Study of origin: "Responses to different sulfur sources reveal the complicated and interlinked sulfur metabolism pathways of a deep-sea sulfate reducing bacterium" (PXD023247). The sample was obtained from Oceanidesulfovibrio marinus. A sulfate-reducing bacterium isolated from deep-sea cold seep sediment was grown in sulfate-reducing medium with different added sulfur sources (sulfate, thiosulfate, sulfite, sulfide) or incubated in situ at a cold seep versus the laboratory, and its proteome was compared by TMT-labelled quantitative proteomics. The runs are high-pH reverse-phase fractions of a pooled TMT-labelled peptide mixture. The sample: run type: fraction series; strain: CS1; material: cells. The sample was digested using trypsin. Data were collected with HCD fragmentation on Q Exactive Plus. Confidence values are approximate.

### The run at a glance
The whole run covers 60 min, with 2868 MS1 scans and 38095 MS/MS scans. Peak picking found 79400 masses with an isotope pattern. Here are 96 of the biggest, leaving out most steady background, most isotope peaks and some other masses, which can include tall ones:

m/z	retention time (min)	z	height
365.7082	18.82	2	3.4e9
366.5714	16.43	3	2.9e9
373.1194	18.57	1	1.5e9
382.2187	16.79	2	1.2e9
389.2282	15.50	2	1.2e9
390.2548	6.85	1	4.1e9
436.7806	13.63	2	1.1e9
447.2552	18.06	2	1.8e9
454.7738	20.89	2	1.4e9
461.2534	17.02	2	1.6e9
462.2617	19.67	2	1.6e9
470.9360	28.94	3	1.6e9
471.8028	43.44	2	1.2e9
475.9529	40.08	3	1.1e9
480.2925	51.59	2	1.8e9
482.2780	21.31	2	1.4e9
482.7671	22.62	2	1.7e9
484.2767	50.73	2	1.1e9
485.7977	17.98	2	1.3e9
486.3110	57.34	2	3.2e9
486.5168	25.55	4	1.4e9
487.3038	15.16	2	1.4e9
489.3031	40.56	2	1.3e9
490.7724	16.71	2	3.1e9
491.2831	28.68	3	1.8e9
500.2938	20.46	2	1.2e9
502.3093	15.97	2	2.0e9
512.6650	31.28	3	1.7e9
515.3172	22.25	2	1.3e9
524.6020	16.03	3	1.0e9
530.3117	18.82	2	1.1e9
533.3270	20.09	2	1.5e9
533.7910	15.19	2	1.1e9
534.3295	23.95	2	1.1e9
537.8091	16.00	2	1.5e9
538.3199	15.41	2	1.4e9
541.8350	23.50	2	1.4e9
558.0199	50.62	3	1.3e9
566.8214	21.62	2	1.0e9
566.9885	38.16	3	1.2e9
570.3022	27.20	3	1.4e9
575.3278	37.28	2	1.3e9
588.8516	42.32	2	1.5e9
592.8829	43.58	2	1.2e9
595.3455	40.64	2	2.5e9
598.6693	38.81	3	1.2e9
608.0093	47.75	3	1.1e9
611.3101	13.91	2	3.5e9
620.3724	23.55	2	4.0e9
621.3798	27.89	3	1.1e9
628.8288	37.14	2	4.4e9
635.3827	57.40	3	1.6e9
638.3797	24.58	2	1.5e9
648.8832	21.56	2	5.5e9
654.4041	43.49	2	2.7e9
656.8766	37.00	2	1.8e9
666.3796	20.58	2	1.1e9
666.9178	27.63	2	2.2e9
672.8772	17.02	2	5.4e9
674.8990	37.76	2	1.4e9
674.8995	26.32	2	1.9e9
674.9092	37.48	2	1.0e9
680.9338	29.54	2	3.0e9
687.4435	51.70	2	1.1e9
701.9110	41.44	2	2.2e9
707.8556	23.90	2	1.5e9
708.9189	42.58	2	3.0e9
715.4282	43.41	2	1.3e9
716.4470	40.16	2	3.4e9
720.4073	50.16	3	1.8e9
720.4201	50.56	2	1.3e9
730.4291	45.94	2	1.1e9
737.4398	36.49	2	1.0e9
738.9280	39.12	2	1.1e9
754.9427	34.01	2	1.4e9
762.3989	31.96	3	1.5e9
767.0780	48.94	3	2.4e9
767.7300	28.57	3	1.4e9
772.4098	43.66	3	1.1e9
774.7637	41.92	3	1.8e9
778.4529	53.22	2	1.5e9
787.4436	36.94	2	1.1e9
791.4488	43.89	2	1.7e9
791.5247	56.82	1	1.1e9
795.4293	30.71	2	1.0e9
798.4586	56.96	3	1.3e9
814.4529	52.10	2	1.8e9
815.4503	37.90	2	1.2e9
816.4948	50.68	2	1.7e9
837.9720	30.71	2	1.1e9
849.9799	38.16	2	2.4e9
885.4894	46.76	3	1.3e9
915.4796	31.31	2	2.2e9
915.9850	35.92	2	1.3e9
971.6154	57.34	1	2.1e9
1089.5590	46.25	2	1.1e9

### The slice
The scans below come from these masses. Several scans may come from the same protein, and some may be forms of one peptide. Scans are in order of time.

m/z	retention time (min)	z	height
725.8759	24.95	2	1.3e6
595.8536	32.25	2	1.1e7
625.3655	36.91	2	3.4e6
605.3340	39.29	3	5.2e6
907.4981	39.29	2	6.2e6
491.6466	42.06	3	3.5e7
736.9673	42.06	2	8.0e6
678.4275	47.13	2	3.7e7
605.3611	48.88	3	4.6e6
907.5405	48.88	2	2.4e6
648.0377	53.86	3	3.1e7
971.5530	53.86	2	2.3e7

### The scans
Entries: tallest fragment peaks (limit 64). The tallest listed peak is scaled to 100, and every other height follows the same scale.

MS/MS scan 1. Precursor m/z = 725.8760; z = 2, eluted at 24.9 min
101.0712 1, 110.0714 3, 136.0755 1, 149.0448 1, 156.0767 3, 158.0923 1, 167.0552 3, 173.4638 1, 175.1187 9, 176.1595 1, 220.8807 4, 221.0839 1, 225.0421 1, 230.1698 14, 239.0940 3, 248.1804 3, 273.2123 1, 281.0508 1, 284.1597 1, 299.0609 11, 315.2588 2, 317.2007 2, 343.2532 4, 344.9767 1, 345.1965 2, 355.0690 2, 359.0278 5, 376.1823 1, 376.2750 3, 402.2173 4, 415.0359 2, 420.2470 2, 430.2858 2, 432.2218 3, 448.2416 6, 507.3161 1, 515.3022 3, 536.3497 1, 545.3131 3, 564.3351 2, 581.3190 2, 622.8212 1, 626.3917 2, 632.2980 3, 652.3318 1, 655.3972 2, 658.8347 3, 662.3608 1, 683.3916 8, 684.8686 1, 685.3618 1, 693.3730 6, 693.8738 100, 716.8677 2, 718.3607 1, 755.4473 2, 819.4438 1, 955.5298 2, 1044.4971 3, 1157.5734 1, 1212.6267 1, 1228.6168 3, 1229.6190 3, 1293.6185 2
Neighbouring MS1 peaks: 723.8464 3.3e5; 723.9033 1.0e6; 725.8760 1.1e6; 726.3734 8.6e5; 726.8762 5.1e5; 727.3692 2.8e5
Candidates, best first:
1. (+229.16)-LSM(+15.99)LEAEQER (highly likely, 90%)
Source protein: DUF2325 domain-containing protein (E8L03_12655, A0ABX6NGH6)
Ion assignments:
y1 175.1187
y3 432.2218
y5 632.2980
b1 343.2532
b2 430.2858
b5 819.4438
y1-NH3 158.0923
y9-CH4SO 1044.4971
b5-CH4SO 755.4473
b7-CH4SO 955.5298
b9-CH4SO 1212.6267
a1 315.2588
parent-CH4SO++ 693.8738
parent-H2O++ 716.8677
Imm-Q 101.0712
tag ion 230.1698

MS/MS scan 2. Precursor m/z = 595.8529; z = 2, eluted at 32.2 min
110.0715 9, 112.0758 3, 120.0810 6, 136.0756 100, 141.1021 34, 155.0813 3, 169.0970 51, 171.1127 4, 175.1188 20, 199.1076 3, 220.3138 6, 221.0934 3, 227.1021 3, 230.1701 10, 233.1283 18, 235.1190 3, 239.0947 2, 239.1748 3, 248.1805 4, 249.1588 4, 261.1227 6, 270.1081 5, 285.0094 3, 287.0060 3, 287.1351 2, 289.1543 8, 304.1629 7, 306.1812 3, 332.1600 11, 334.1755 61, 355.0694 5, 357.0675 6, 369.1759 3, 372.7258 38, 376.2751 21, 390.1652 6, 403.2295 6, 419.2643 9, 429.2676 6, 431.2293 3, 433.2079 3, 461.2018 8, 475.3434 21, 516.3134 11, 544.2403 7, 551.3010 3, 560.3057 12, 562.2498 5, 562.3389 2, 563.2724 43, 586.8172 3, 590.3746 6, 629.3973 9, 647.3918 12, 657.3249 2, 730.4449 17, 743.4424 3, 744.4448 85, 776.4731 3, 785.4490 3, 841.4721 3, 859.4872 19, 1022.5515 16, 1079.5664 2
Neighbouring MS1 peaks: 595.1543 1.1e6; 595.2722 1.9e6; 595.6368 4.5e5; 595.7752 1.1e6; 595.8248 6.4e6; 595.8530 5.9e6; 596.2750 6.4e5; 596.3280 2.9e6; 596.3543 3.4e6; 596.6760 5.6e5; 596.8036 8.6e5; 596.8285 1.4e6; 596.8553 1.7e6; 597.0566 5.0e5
Candidates, best first:
1. LGYLPGDVK(+229.16) (almost certain, 99%)
Source protein: Phosphate starvation-inducible protein PhoH (DQK91_19915, A0A6P1ZCR4)
Ion assignments:
y1 376.2751
y2 475.3434
y3 590.3746
y4 647.3918
y5 744.4448
y5++ 372.7258
y6++ 429.2676
b2 171.1127
b3 334.1755
a3 306.1812
int. PG 155.0813
int. GY 221.0934
int. PGD 270.1081
int. PGDV 369.1759
int. GYLP 431.2293
Imm-Y 136.0756
tag ion 230.1701

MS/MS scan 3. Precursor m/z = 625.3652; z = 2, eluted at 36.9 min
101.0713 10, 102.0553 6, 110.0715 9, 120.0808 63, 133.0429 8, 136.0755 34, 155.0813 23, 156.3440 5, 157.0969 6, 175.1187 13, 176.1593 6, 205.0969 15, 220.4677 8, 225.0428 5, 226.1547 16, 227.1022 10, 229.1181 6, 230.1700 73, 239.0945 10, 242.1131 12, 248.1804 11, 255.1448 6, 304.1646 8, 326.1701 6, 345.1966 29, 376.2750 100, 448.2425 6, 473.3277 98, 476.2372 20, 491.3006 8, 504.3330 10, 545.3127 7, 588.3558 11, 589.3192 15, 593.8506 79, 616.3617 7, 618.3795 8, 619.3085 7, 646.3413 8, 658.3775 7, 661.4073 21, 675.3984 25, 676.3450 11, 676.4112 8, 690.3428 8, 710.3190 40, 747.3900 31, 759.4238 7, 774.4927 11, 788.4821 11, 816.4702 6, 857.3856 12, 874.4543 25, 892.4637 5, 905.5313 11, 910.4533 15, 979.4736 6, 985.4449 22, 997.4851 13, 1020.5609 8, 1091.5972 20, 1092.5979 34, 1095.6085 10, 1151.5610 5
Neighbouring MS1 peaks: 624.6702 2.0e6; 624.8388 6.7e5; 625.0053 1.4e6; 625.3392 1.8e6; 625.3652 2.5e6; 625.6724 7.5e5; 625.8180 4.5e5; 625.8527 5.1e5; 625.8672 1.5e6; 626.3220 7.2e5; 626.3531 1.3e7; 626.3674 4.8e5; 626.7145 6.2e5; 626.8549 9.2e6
Candidates, best first:
1. (+229.16)-DMLGLDK(+229.16) (almost certain, 99%)
Source protein: ABC transporter permease (E8L03_18685, A0ABX6NJJ3)
Ion assignments:
y1 376.2750
y2 491.3006
y4 661.4073
y5 774.4927
y6 905.5313
b1 345.1966
b2 476.2372
b3 589.3192
b4 646.3413
b5 759.4238
b6 874.4543
a2 448.2425
parent-H2O++ 616.3617
tag ion 230.1700

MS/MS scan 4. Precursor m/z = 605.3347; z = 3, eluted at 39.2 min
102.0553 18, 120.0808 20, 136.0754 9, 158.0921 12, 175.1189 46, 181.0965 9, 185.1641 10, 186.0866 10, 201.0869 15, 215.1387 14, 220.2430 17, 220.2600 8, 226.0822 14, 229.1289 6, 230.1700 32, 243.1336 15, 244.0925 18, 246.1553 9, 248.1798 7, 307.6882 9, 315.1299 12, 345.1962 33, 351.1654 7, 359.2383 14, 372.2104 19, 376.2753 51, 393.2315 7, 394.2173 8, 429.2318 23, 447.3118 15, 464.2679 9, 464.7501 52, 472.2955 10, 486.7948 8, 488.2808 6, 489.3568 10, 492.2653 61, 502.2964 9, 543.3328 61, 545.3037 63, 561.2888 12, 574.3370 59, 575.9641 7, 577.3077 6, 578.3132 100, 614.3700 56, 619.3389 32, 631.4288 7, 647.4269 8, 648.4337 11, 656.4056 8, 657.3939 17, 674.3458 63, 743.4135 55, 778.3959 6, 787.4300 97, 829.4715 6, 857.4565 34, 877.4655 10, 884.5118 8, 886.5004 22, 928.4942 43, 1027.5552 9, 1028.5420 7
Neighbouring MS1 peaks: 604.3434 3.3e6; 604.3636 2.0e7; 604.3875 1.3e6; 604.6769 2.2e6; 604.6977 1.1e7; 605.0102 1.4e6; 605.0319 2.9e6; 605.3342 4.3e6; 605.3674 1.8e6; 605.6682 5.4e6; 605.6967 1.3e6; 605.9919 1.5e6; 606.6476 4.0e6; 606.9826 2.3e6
Candidates, best first:
1. (+229.16)-ELAAENAVLEGEIAR (almost certain, 99%)
Source protein: DUF2325 domain-containing protein (E8L03_12655, A0ABX6NGH6)
Ion assignments:
y1 175.1189
y2 246.1553
y3 359.2383
y4 488.2808
y5 545.3037
y6 674.3458
y7 787.4300
y7++ 394.2173
y8 886.5004
b2 472.2955
b3 543.3328
b4 614.3700
b5 743.4135
b6 857.4565
b7 928.4942
b8 1027.5552
y1-NH3 158.0921
y2-NH3 229.1289
int. NA 186.0866
int. AE 201.0869
int. LE-CO 215.1387
int. EN-H2O 226.0822
int. LE 243.1336
int. EN 244.0925
int. AEN 315.1299
Imm-E 102.0553
tag ion 230.1700

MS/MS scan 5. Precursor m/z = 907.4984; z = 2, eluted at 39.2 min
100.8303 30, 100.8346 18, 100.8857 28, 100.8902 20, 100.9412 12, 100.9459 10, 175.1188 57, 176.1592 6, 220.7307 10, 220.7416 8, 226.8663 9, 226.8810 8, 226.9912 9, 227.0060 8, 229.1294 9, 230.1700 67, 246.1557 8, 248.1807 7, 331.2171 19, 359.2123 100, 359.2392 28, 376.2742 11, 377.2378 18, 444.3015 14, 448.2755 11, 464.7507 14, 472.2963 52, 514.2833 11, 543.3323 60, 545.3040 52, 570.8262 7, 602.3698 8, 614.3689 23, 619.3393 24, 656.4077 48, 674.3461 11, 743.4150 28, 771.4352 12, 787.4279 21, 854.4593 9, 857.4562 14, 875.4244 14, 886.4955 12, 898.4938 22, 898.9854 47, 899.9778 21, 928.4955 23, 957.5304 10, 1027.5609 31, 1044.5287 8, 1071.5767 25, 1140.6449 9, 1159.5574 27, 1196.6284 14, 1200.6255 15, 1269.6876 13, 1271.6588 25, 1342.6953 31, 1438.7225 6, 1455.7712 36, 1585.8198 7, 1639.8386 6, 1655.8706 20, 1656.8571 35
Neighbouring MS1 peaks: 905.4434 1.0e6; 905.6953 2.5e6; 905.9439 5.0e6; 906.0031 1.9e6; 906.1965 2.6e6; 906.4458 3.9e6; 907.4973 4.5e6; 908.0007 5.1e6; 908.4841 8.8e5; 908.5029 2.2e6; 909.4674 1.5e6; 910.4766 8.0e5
The same neutral mass as scan 4, at another charge and at about the same time. Shared peaks include scan 4's b8, y1, y2, y3, y5, y6, y7 and y8.
Candidates, best first:
1. (+229.16)-ELAAENAVLEGEIAR (almost certain, 99%)
Source protein: DUF2325 domain-containing protein (E8L03_12655, A0ABX6NGH6)
Ion assignments:
y1 175.1188
y2 246.1557
y3 359.2392
y5 545.3040
y6 674.3461
y7 787.4279
y8 886.4955
y9 957.5304
y10 1071.5767
y11 1200.6255
y12 1271.6588
y13 1342.6953
b1 359.2123
b2 472.2963
b3 543.3323
b4 614.3689
b5 743.4150
b6 857.4562
b7 928.4955
b8 1027.5609
b9 1140.6449
b10 1269.6876
y2-NH3 229.1294
b12-NH3 1438.7225
a1 331.2171
a2 444.3015
parent-H2O++ 898.4938
parent-NH3++ 898.9854
tag ion 230.1700

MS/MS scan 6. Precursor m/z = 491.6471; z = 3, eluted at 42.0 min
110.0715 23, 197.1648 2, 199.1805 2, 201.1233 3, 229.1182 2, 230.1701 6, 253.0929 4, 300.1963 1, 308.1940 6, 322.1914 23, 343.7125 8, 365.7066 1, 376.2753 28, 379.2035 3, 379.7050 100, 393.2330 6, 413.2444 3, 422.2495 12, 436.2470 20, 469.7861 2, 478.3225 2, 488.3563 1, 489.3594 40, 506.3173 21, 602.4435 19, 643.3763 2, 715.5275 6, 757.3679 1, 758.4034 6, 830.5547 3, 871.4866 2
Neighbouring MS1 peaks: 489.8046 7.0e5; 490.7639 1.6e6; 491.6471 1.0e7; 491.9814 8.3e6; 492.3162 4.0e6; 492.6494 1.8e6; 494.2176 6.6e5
Candidates, best first:
1. (+229.16)-YIHDLLLK(+229.16) (almost certain, 99%)
Source protein: Phosphate starvation-inducible protein PhoH (DQK91_19915, A0A6P1ZCR4)
Ion assignments:
y1 376.2753
y2 489.3594
y3 602.4435
y4 715.5275
y5 830.5547
b1 393.2330
b2 506.3173
b3 643.3763
b3++ 322.1914
b4 758.4034
b4++ 379.7050
b5 871.4866
b5++ 436.2470
a2 478.3225
int. DL-CO 201.1233
int. DL 229.1182
int. HD 253.0929
Imm-H 110.0715
tag ion 230.1701

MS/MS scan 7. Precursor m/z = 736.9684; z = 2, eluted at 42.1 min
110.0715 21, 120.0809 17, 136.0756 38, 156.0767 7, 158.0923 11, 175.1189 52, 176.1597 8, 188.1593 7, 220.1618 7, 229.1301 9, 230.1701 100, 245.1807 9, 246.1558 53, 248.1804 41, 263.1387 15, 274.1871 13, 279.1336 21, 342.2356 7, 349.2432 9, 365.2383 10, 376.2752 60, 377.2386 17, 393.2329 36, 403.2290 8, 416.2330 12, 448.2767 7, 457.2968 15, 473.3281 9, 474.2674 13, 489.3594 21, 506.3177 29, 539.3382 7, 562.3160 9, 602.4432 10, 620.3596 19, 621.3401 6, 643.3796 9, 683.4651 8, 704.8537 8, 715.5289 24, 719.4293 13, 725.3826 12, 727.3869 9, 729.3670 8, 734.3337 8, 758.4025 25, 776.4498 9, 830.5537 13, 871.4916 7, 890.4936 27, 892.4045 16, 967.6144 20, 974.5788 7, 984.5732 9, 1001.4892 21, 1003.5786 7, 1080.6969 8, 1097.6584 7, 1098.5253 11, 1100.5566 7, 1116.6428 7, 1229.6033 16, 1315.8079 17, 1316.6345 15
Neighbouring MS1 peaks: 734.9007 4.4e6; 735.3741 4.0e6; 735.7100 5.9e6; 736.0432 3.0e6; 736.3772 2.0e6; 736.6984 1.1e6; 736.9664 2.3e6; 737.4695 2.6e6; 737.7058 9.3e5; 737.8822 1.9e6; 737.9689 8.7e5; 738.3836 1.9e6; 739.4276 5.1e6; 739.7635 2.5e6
Same neutral mass as scan 6, at another charge and at about the same time. The peaks in common include scan 6's b3, b4, b5, y1, y2, y3, y4 and y5.
Candidates, best first:
1. (+229.16)-YIHDLLLK(+229.16) (almost certain, 99%)
Source protein: Phosphate starvation-inducible protein PhoH (DQK91_19915, A0A6P1ZCR4)
Ion assignments:
y1 376.2752
y2 489.3594
y3 602.4432
y4 715.5289
y5 830.5537
y6 967.6144
y7 1080.6969
b1 393.2329
b2 506.3177
b3 643.3796
b4 758.4025
b5 871.4916
b6 984.5732
b7 1097.6584
a1 365.2383
Imm-H 110.0715
Imm-Y 136.0756
tag ion 230.1701
Another precursor seems to contribute: (+229.16)-FANYFEVEAR (2+), giving y1 175.1189, y2 246.1558, b2 448.2767, y4 474.2674, b3 562.3160, b4 725.3826, b6 1001.4892, y9 1098.5253, b7 1100.5566, b8 1229.6033

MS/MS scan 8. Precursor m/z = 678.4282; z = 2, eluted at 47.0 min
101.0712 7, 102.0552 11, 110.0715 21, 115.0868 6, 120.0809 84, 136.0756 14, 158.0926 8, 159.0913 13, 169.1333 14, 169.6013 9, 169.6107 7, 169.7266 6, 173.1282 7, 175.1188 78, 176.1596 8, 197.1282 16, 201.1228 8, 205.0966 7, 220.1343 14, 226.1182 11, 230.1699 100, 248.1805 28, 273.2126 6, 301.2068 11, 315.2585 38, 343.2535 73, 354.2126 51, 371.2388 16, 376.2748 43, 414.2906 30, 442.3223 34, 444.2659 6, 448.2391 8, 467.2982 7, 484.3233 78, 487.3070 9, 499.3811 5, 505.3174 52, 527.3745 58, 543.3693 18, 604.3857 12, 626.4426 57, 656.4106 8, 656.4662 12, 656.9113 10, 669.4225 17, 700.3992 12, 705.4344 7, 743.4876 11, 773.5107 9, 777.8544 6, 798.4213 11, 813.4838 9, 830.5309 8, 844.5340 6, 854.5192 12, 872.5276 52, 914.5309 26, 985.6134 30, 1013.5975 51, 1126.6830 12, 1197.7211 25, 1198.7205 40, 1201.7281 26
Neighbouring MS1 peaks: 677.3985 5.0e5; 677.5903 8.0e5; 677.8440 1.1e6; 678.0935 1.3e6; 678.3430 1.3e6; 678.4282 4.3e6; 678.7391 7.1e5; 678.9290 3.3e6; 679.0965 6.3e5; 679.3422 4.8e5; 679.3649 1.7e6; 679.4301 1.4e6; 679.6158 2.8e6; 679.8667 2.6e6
Candidates, best first:
1. (+229.16)-IVTLSELPVR (almost certain, 99%)
Source protein: Glucosyl transferase GtrII (E8L03_13025, A0ABX6NIB3)
Ion assignments:
y1 175.1188
y3 371.2388
y4 484.3233
y6 700.3992
y7 813.4838
y8 914.5309
y9 1013.5975
b1 343.2535
b2 442.3223
b3 543.3693
b5 743.4876
b6 872.5276
b7 985.6134
y1-NH3 158.0926
y3-NH3 354.2126
y4-NH3 467.2982
b6-H2O 854.5192
a1 315.2585
a6 844.5340
parent-H2O++ 669.4225
int. PV-CO 169.1333
int. VT-CO 173.1282
int. PV 197.1282
int. VT 201.1228
Imm-E 102.0552
tag ion 230.1699

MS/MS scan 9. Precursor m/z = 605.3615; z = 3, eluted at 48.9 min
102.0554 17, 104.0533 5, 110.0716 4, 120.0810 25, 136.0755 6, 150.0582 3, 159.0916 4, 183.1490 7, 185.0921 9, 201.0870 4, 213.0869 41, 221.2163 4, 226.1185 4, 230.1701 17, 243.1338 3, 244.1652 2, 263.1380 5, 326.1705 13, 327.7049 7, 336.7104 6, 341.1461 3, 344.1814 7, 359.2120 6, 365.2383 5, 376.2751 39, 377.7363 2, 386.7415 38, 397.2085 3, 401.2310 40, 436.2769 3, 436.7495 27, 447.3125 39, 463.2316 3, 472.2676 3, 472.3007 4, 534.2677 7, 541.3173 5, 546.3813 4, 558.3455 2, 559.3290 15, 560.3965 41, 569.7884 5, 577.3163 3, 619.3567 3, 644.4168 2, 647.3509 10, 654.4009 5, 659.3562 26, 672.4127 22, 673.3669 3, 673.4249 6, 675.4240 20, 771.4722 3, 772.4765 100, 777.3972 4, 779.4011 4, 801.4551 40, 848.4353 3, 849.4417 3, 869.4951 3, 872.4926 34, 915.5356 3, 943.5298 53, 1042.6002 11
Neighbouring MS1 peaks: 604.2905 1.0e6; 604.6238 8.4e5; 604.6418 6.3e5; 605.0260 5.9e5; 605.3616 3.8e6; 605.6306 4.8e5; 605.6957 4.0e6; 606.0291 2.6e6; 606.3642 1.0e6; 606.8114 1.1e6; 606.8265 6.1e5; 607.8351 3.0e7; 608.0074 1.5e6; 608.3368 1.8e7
Candidates, best first:
1. (+229.16)-ELSIEAAVPDLAK(+229.16) (almost certain, 99%)
Source protein: Iron-regulated protein (E8L03_09465, A0ABX6NEU6)
Ion assignments:
y1 376.2751
y2 447.3125
y3 560.3965
y4 675.4240
y5 772.4765
y5++ 386.7415
y6++ 436.2769
b1 359.2120
b2 472.3007
b3 559.3290
b4 672.4127
b5 801.4551
b6 872.4926
b7 943.5298
b8 1042.6002
y5-H2O++ 377.7363
b3-H2O 541.3173
b4-H2O 654.4009
a4 644.4168
a7 915.5356
int. PD-CO 185.0921
int. EA 201.0870
int. PD 213.0869
int. IE 243.1338
int. PDL 326.1705
int. PDLA 397.2085
Imm-E 102.0554
tag ion 230.1701

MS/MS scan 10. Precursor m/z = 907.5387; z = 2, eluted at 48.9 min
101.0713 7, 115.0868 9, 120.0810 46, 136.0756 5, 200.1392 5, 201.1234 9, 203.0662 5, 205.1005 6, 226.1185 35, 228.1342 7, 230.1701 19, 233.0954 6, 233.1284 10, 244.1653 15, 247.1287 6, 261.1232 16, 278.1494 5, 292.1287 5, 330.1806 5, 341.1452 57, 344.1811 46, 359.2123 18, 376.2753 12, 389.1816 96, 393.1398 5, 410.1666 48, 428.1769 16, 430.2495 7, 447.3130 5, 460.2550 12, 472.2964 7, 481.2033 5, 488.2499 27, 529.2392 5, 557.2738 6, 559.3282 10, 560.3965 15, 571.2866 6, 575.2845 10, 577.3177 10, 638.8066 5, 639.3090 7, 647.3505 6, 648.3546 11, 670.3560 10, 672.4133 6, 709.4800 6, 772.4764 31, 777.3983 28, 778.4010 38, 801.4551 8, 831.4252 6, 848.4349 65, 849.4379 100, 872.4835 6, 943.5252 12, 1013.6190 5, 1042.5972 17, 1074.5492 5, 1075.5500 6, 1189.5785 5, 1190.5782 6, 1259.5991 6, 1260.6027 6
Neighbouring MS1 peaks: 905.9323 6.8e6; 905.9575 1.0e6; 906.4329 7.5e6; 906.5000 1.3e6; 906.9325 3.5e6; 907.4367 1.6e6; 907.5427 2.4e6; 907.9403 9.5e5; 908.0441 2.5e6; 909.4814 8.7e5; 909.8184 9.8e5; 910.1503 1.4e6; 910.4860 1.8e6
Same neutral mass as scan 9, in a different charge state and at about the same time. Shared peaks include scan 9's b5, b6, b7, b8, y1, y2, y3 and y5.
Candidates, best first:
1. (+229.16)-ELSIEAAVPDLAK(+229.16) (highly likely, 90%)
Source protein: Iron-regulated protein (E8L03_09465, A0ABX6NEU6)
Ion assignments:
y1 376.2753
y2 447.3130
y3 560.3965
y5 772.4764
y8 1013.6190
b1 359.2123
b2 472.2964
b3 559.3282
b4 672.4133
b5 801.4551
b6 872.4835
b7 943.5252
b8 1042.5972
tag ion 230.1701

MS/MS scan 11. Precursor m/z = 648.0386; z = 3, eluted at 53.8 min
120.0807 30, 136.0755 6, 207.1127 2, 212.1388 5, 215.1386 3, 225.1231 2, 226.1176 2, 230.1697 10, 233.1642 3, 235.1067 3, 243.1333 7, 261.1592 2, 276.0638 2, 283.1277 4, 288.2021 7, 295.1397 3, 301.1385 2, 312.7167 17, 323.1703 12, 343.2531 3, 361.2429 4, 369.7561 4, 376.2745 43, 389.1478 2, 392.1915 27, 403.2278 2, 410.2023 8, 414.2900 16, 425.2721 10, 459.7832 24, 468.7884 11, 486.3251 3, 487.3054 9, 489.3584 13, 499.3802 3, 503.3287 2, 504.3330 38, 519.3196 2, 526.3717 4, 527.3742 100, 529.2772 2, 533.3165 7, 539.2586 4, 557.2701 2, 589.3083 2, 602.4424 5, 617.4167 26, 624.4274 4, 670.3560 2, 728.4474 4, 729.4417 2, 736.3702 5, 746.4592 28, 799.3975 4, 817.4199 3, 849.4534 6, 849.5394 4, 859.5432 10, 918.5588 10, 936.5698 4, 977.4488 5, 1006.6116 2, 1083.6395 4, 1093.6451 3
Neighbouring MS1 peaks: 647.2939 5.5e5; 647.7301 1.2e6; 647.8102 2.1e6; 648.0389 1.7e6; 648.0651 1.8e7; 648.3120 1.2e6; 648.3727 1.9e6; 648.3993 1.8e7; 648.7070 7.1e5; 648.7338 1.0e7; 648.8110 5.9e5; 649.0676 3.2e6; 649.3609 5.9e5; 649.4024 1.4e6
Candidates, best first:
1. (+229.16)-FTEEIVDNYILK(+229.16) (highly likely, 90%)
Source protein: Phosphate starvation-inducible protein PhoH (DQK91_19915, A0A6P1ZCR4)
Ion assignments:
y1 376.2745
y2 489.3584
y3 602.4424
y7 1093.6451
b4 736.3702
b5 849.4534
Imm-F 120.0807
Imm-Y 136.0755
tag ion 230.1697

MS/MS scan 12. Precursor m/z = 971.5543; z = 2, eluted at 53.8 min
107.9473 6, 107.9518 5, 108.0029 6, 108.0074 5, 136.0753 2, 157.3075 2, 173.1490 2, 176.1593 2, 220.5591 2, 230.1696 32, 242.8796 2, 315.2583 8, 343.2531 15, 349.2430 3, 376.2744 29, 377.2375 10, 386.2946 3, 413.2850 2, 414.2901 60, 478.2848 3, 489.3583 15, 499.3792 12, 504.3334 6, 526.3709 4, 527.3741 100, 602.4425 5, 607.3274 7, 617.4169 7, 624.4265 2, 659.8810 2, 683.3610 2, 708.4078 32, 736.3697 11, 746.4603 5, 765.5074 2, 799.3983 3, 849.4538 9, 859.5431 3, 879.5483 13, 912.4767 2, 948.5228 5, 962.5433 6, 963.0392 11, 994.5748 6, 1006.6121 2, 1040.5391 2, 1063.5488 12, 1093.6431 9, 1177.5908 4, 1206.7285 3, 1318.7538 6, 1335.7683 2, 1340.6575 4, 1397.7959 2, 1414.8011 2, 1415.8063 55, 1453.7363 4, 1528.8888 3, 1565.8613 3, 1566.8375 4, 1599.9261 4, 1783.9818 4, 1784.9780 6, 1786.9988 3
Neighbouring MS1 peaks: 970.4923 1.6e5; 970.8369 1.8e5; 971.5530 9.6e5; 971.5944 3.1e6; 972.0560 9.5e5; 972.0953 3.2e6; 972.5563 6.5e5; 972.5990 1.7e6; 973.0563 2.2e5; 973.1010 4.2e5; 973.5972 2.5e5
The same neutral mass as scan 11, in a different charge state and at about the same time. Shared peaks include that scan's b4, b5, y1, y2, y3 and y7.
Candidates, best first:
1. (+229.16)-FTEEIVDNYILK(+229.16) (almost certain, 99%)
Source protein: Phosphate starvation-inducible protein PhoH (DQK91_19915, A0A6P1ZCR4)
Ion assignments:
y1 376.2744
y2 489.3583
y3 602.4425
y4 765.5074
y5 879.5483
y6 994.5748
y7 1093.6431
y8 1206.7285
y9 1335.7683
y11 1565.8613
b1 377.2375
b2 478.2848
b3 607.3274
b4 736.3697
b5 849.4538
b6 948.5228
b7 1063.5488
b8 1177.5908
b9 1340.6575
b10 1453.7363
y9-NH3 1318.7538
y9-NH3++ 659.8810
a1 349.2430
parent-H2O++ 962.5433
parent-NH3++ 963.0392
Imm-Y 136.0753
tag ion 230.1696

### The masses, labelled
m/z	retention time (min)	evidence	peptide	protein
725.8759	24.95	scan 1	(+229.16)-LSM(+15.99)LEAEQER	DUF2325 domain-containing protein (A0ABX6NGH6)
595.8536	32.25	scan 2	LGYLPGDVK(+229.16)	Phosphate starvation-inducible protein PhoH (A0A6P1ZCR4)
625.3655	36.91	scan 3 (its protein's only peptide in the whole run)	(+229.16)-DMLGLDK(+229.16)	ABC transporter permease (A0ABX6NJJ3) (rests on one peptide)
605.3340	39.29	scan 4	(+229.16)-ELAAENAVLEGEIAR	DUF2325 domain-containing protein (A0ABX6NGH6)
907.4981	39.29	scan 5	(+229.16)-ELAAENAVLEGEIAR	DUF2325 domain-containing protein (A0ABX6NGH6)
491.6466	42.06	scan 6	(+229.16)-YIHDLLLK(+229.16)	Phosphate starvation-inducible protein PhoH (A0A6P1ZCR4)
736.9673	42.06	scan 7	(+229.16)-YIHDLLLK(+229.16)	Phosphate starvation-inducible protein PhoH (A0A6P1ZCR4)
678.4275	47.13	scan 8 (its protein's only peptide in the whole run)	(+229.16)-IVTLSELPVR	Glucosyl transferase GtrII (A0ABX6NIB3) (rests on one peptide)
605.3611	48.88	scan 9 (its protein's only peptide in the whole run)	(+229.16)-ELSIEAAVPDLAK(+229.16)	Iron-regulated protein (A0ABX6NEU6) (rests on one peptide)
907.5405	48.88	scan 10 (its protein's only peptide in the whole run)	(+229.16)-ELSIEAAVPDLAK(+229.16)	Iron-regulated protein (A0ABX6NEU6) (rests on one peptide)
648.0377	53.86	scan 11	(+229.16)-FTEEIVDNYILK(+229.16)	Phosphate starvation-inducible protein PhoH (A0A6P1ZCR4)
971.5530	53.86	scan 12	(+229.16)-FTEEIVDNYILK(+229.16)	Phosphate starvation-inducible protein PhoH (A0A6P1ZCR4)

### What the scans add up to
- Scans 1, 4 and 5: 2 peptides of DUF2325 domain-containing protein (E8L03_12655, A0ABX6NGH6). These scans cover residues 157-166 and 265-279 of its 423 residues.
- Scans 2, 6, 7, 11 and 12: 3 peptides of Phosphate starvation-inducible protein PhoH (DQK91_19915, A0A6P1ZCR4). These scans cover residues 80-91, 245-253 and 262-269 of its 396 residues.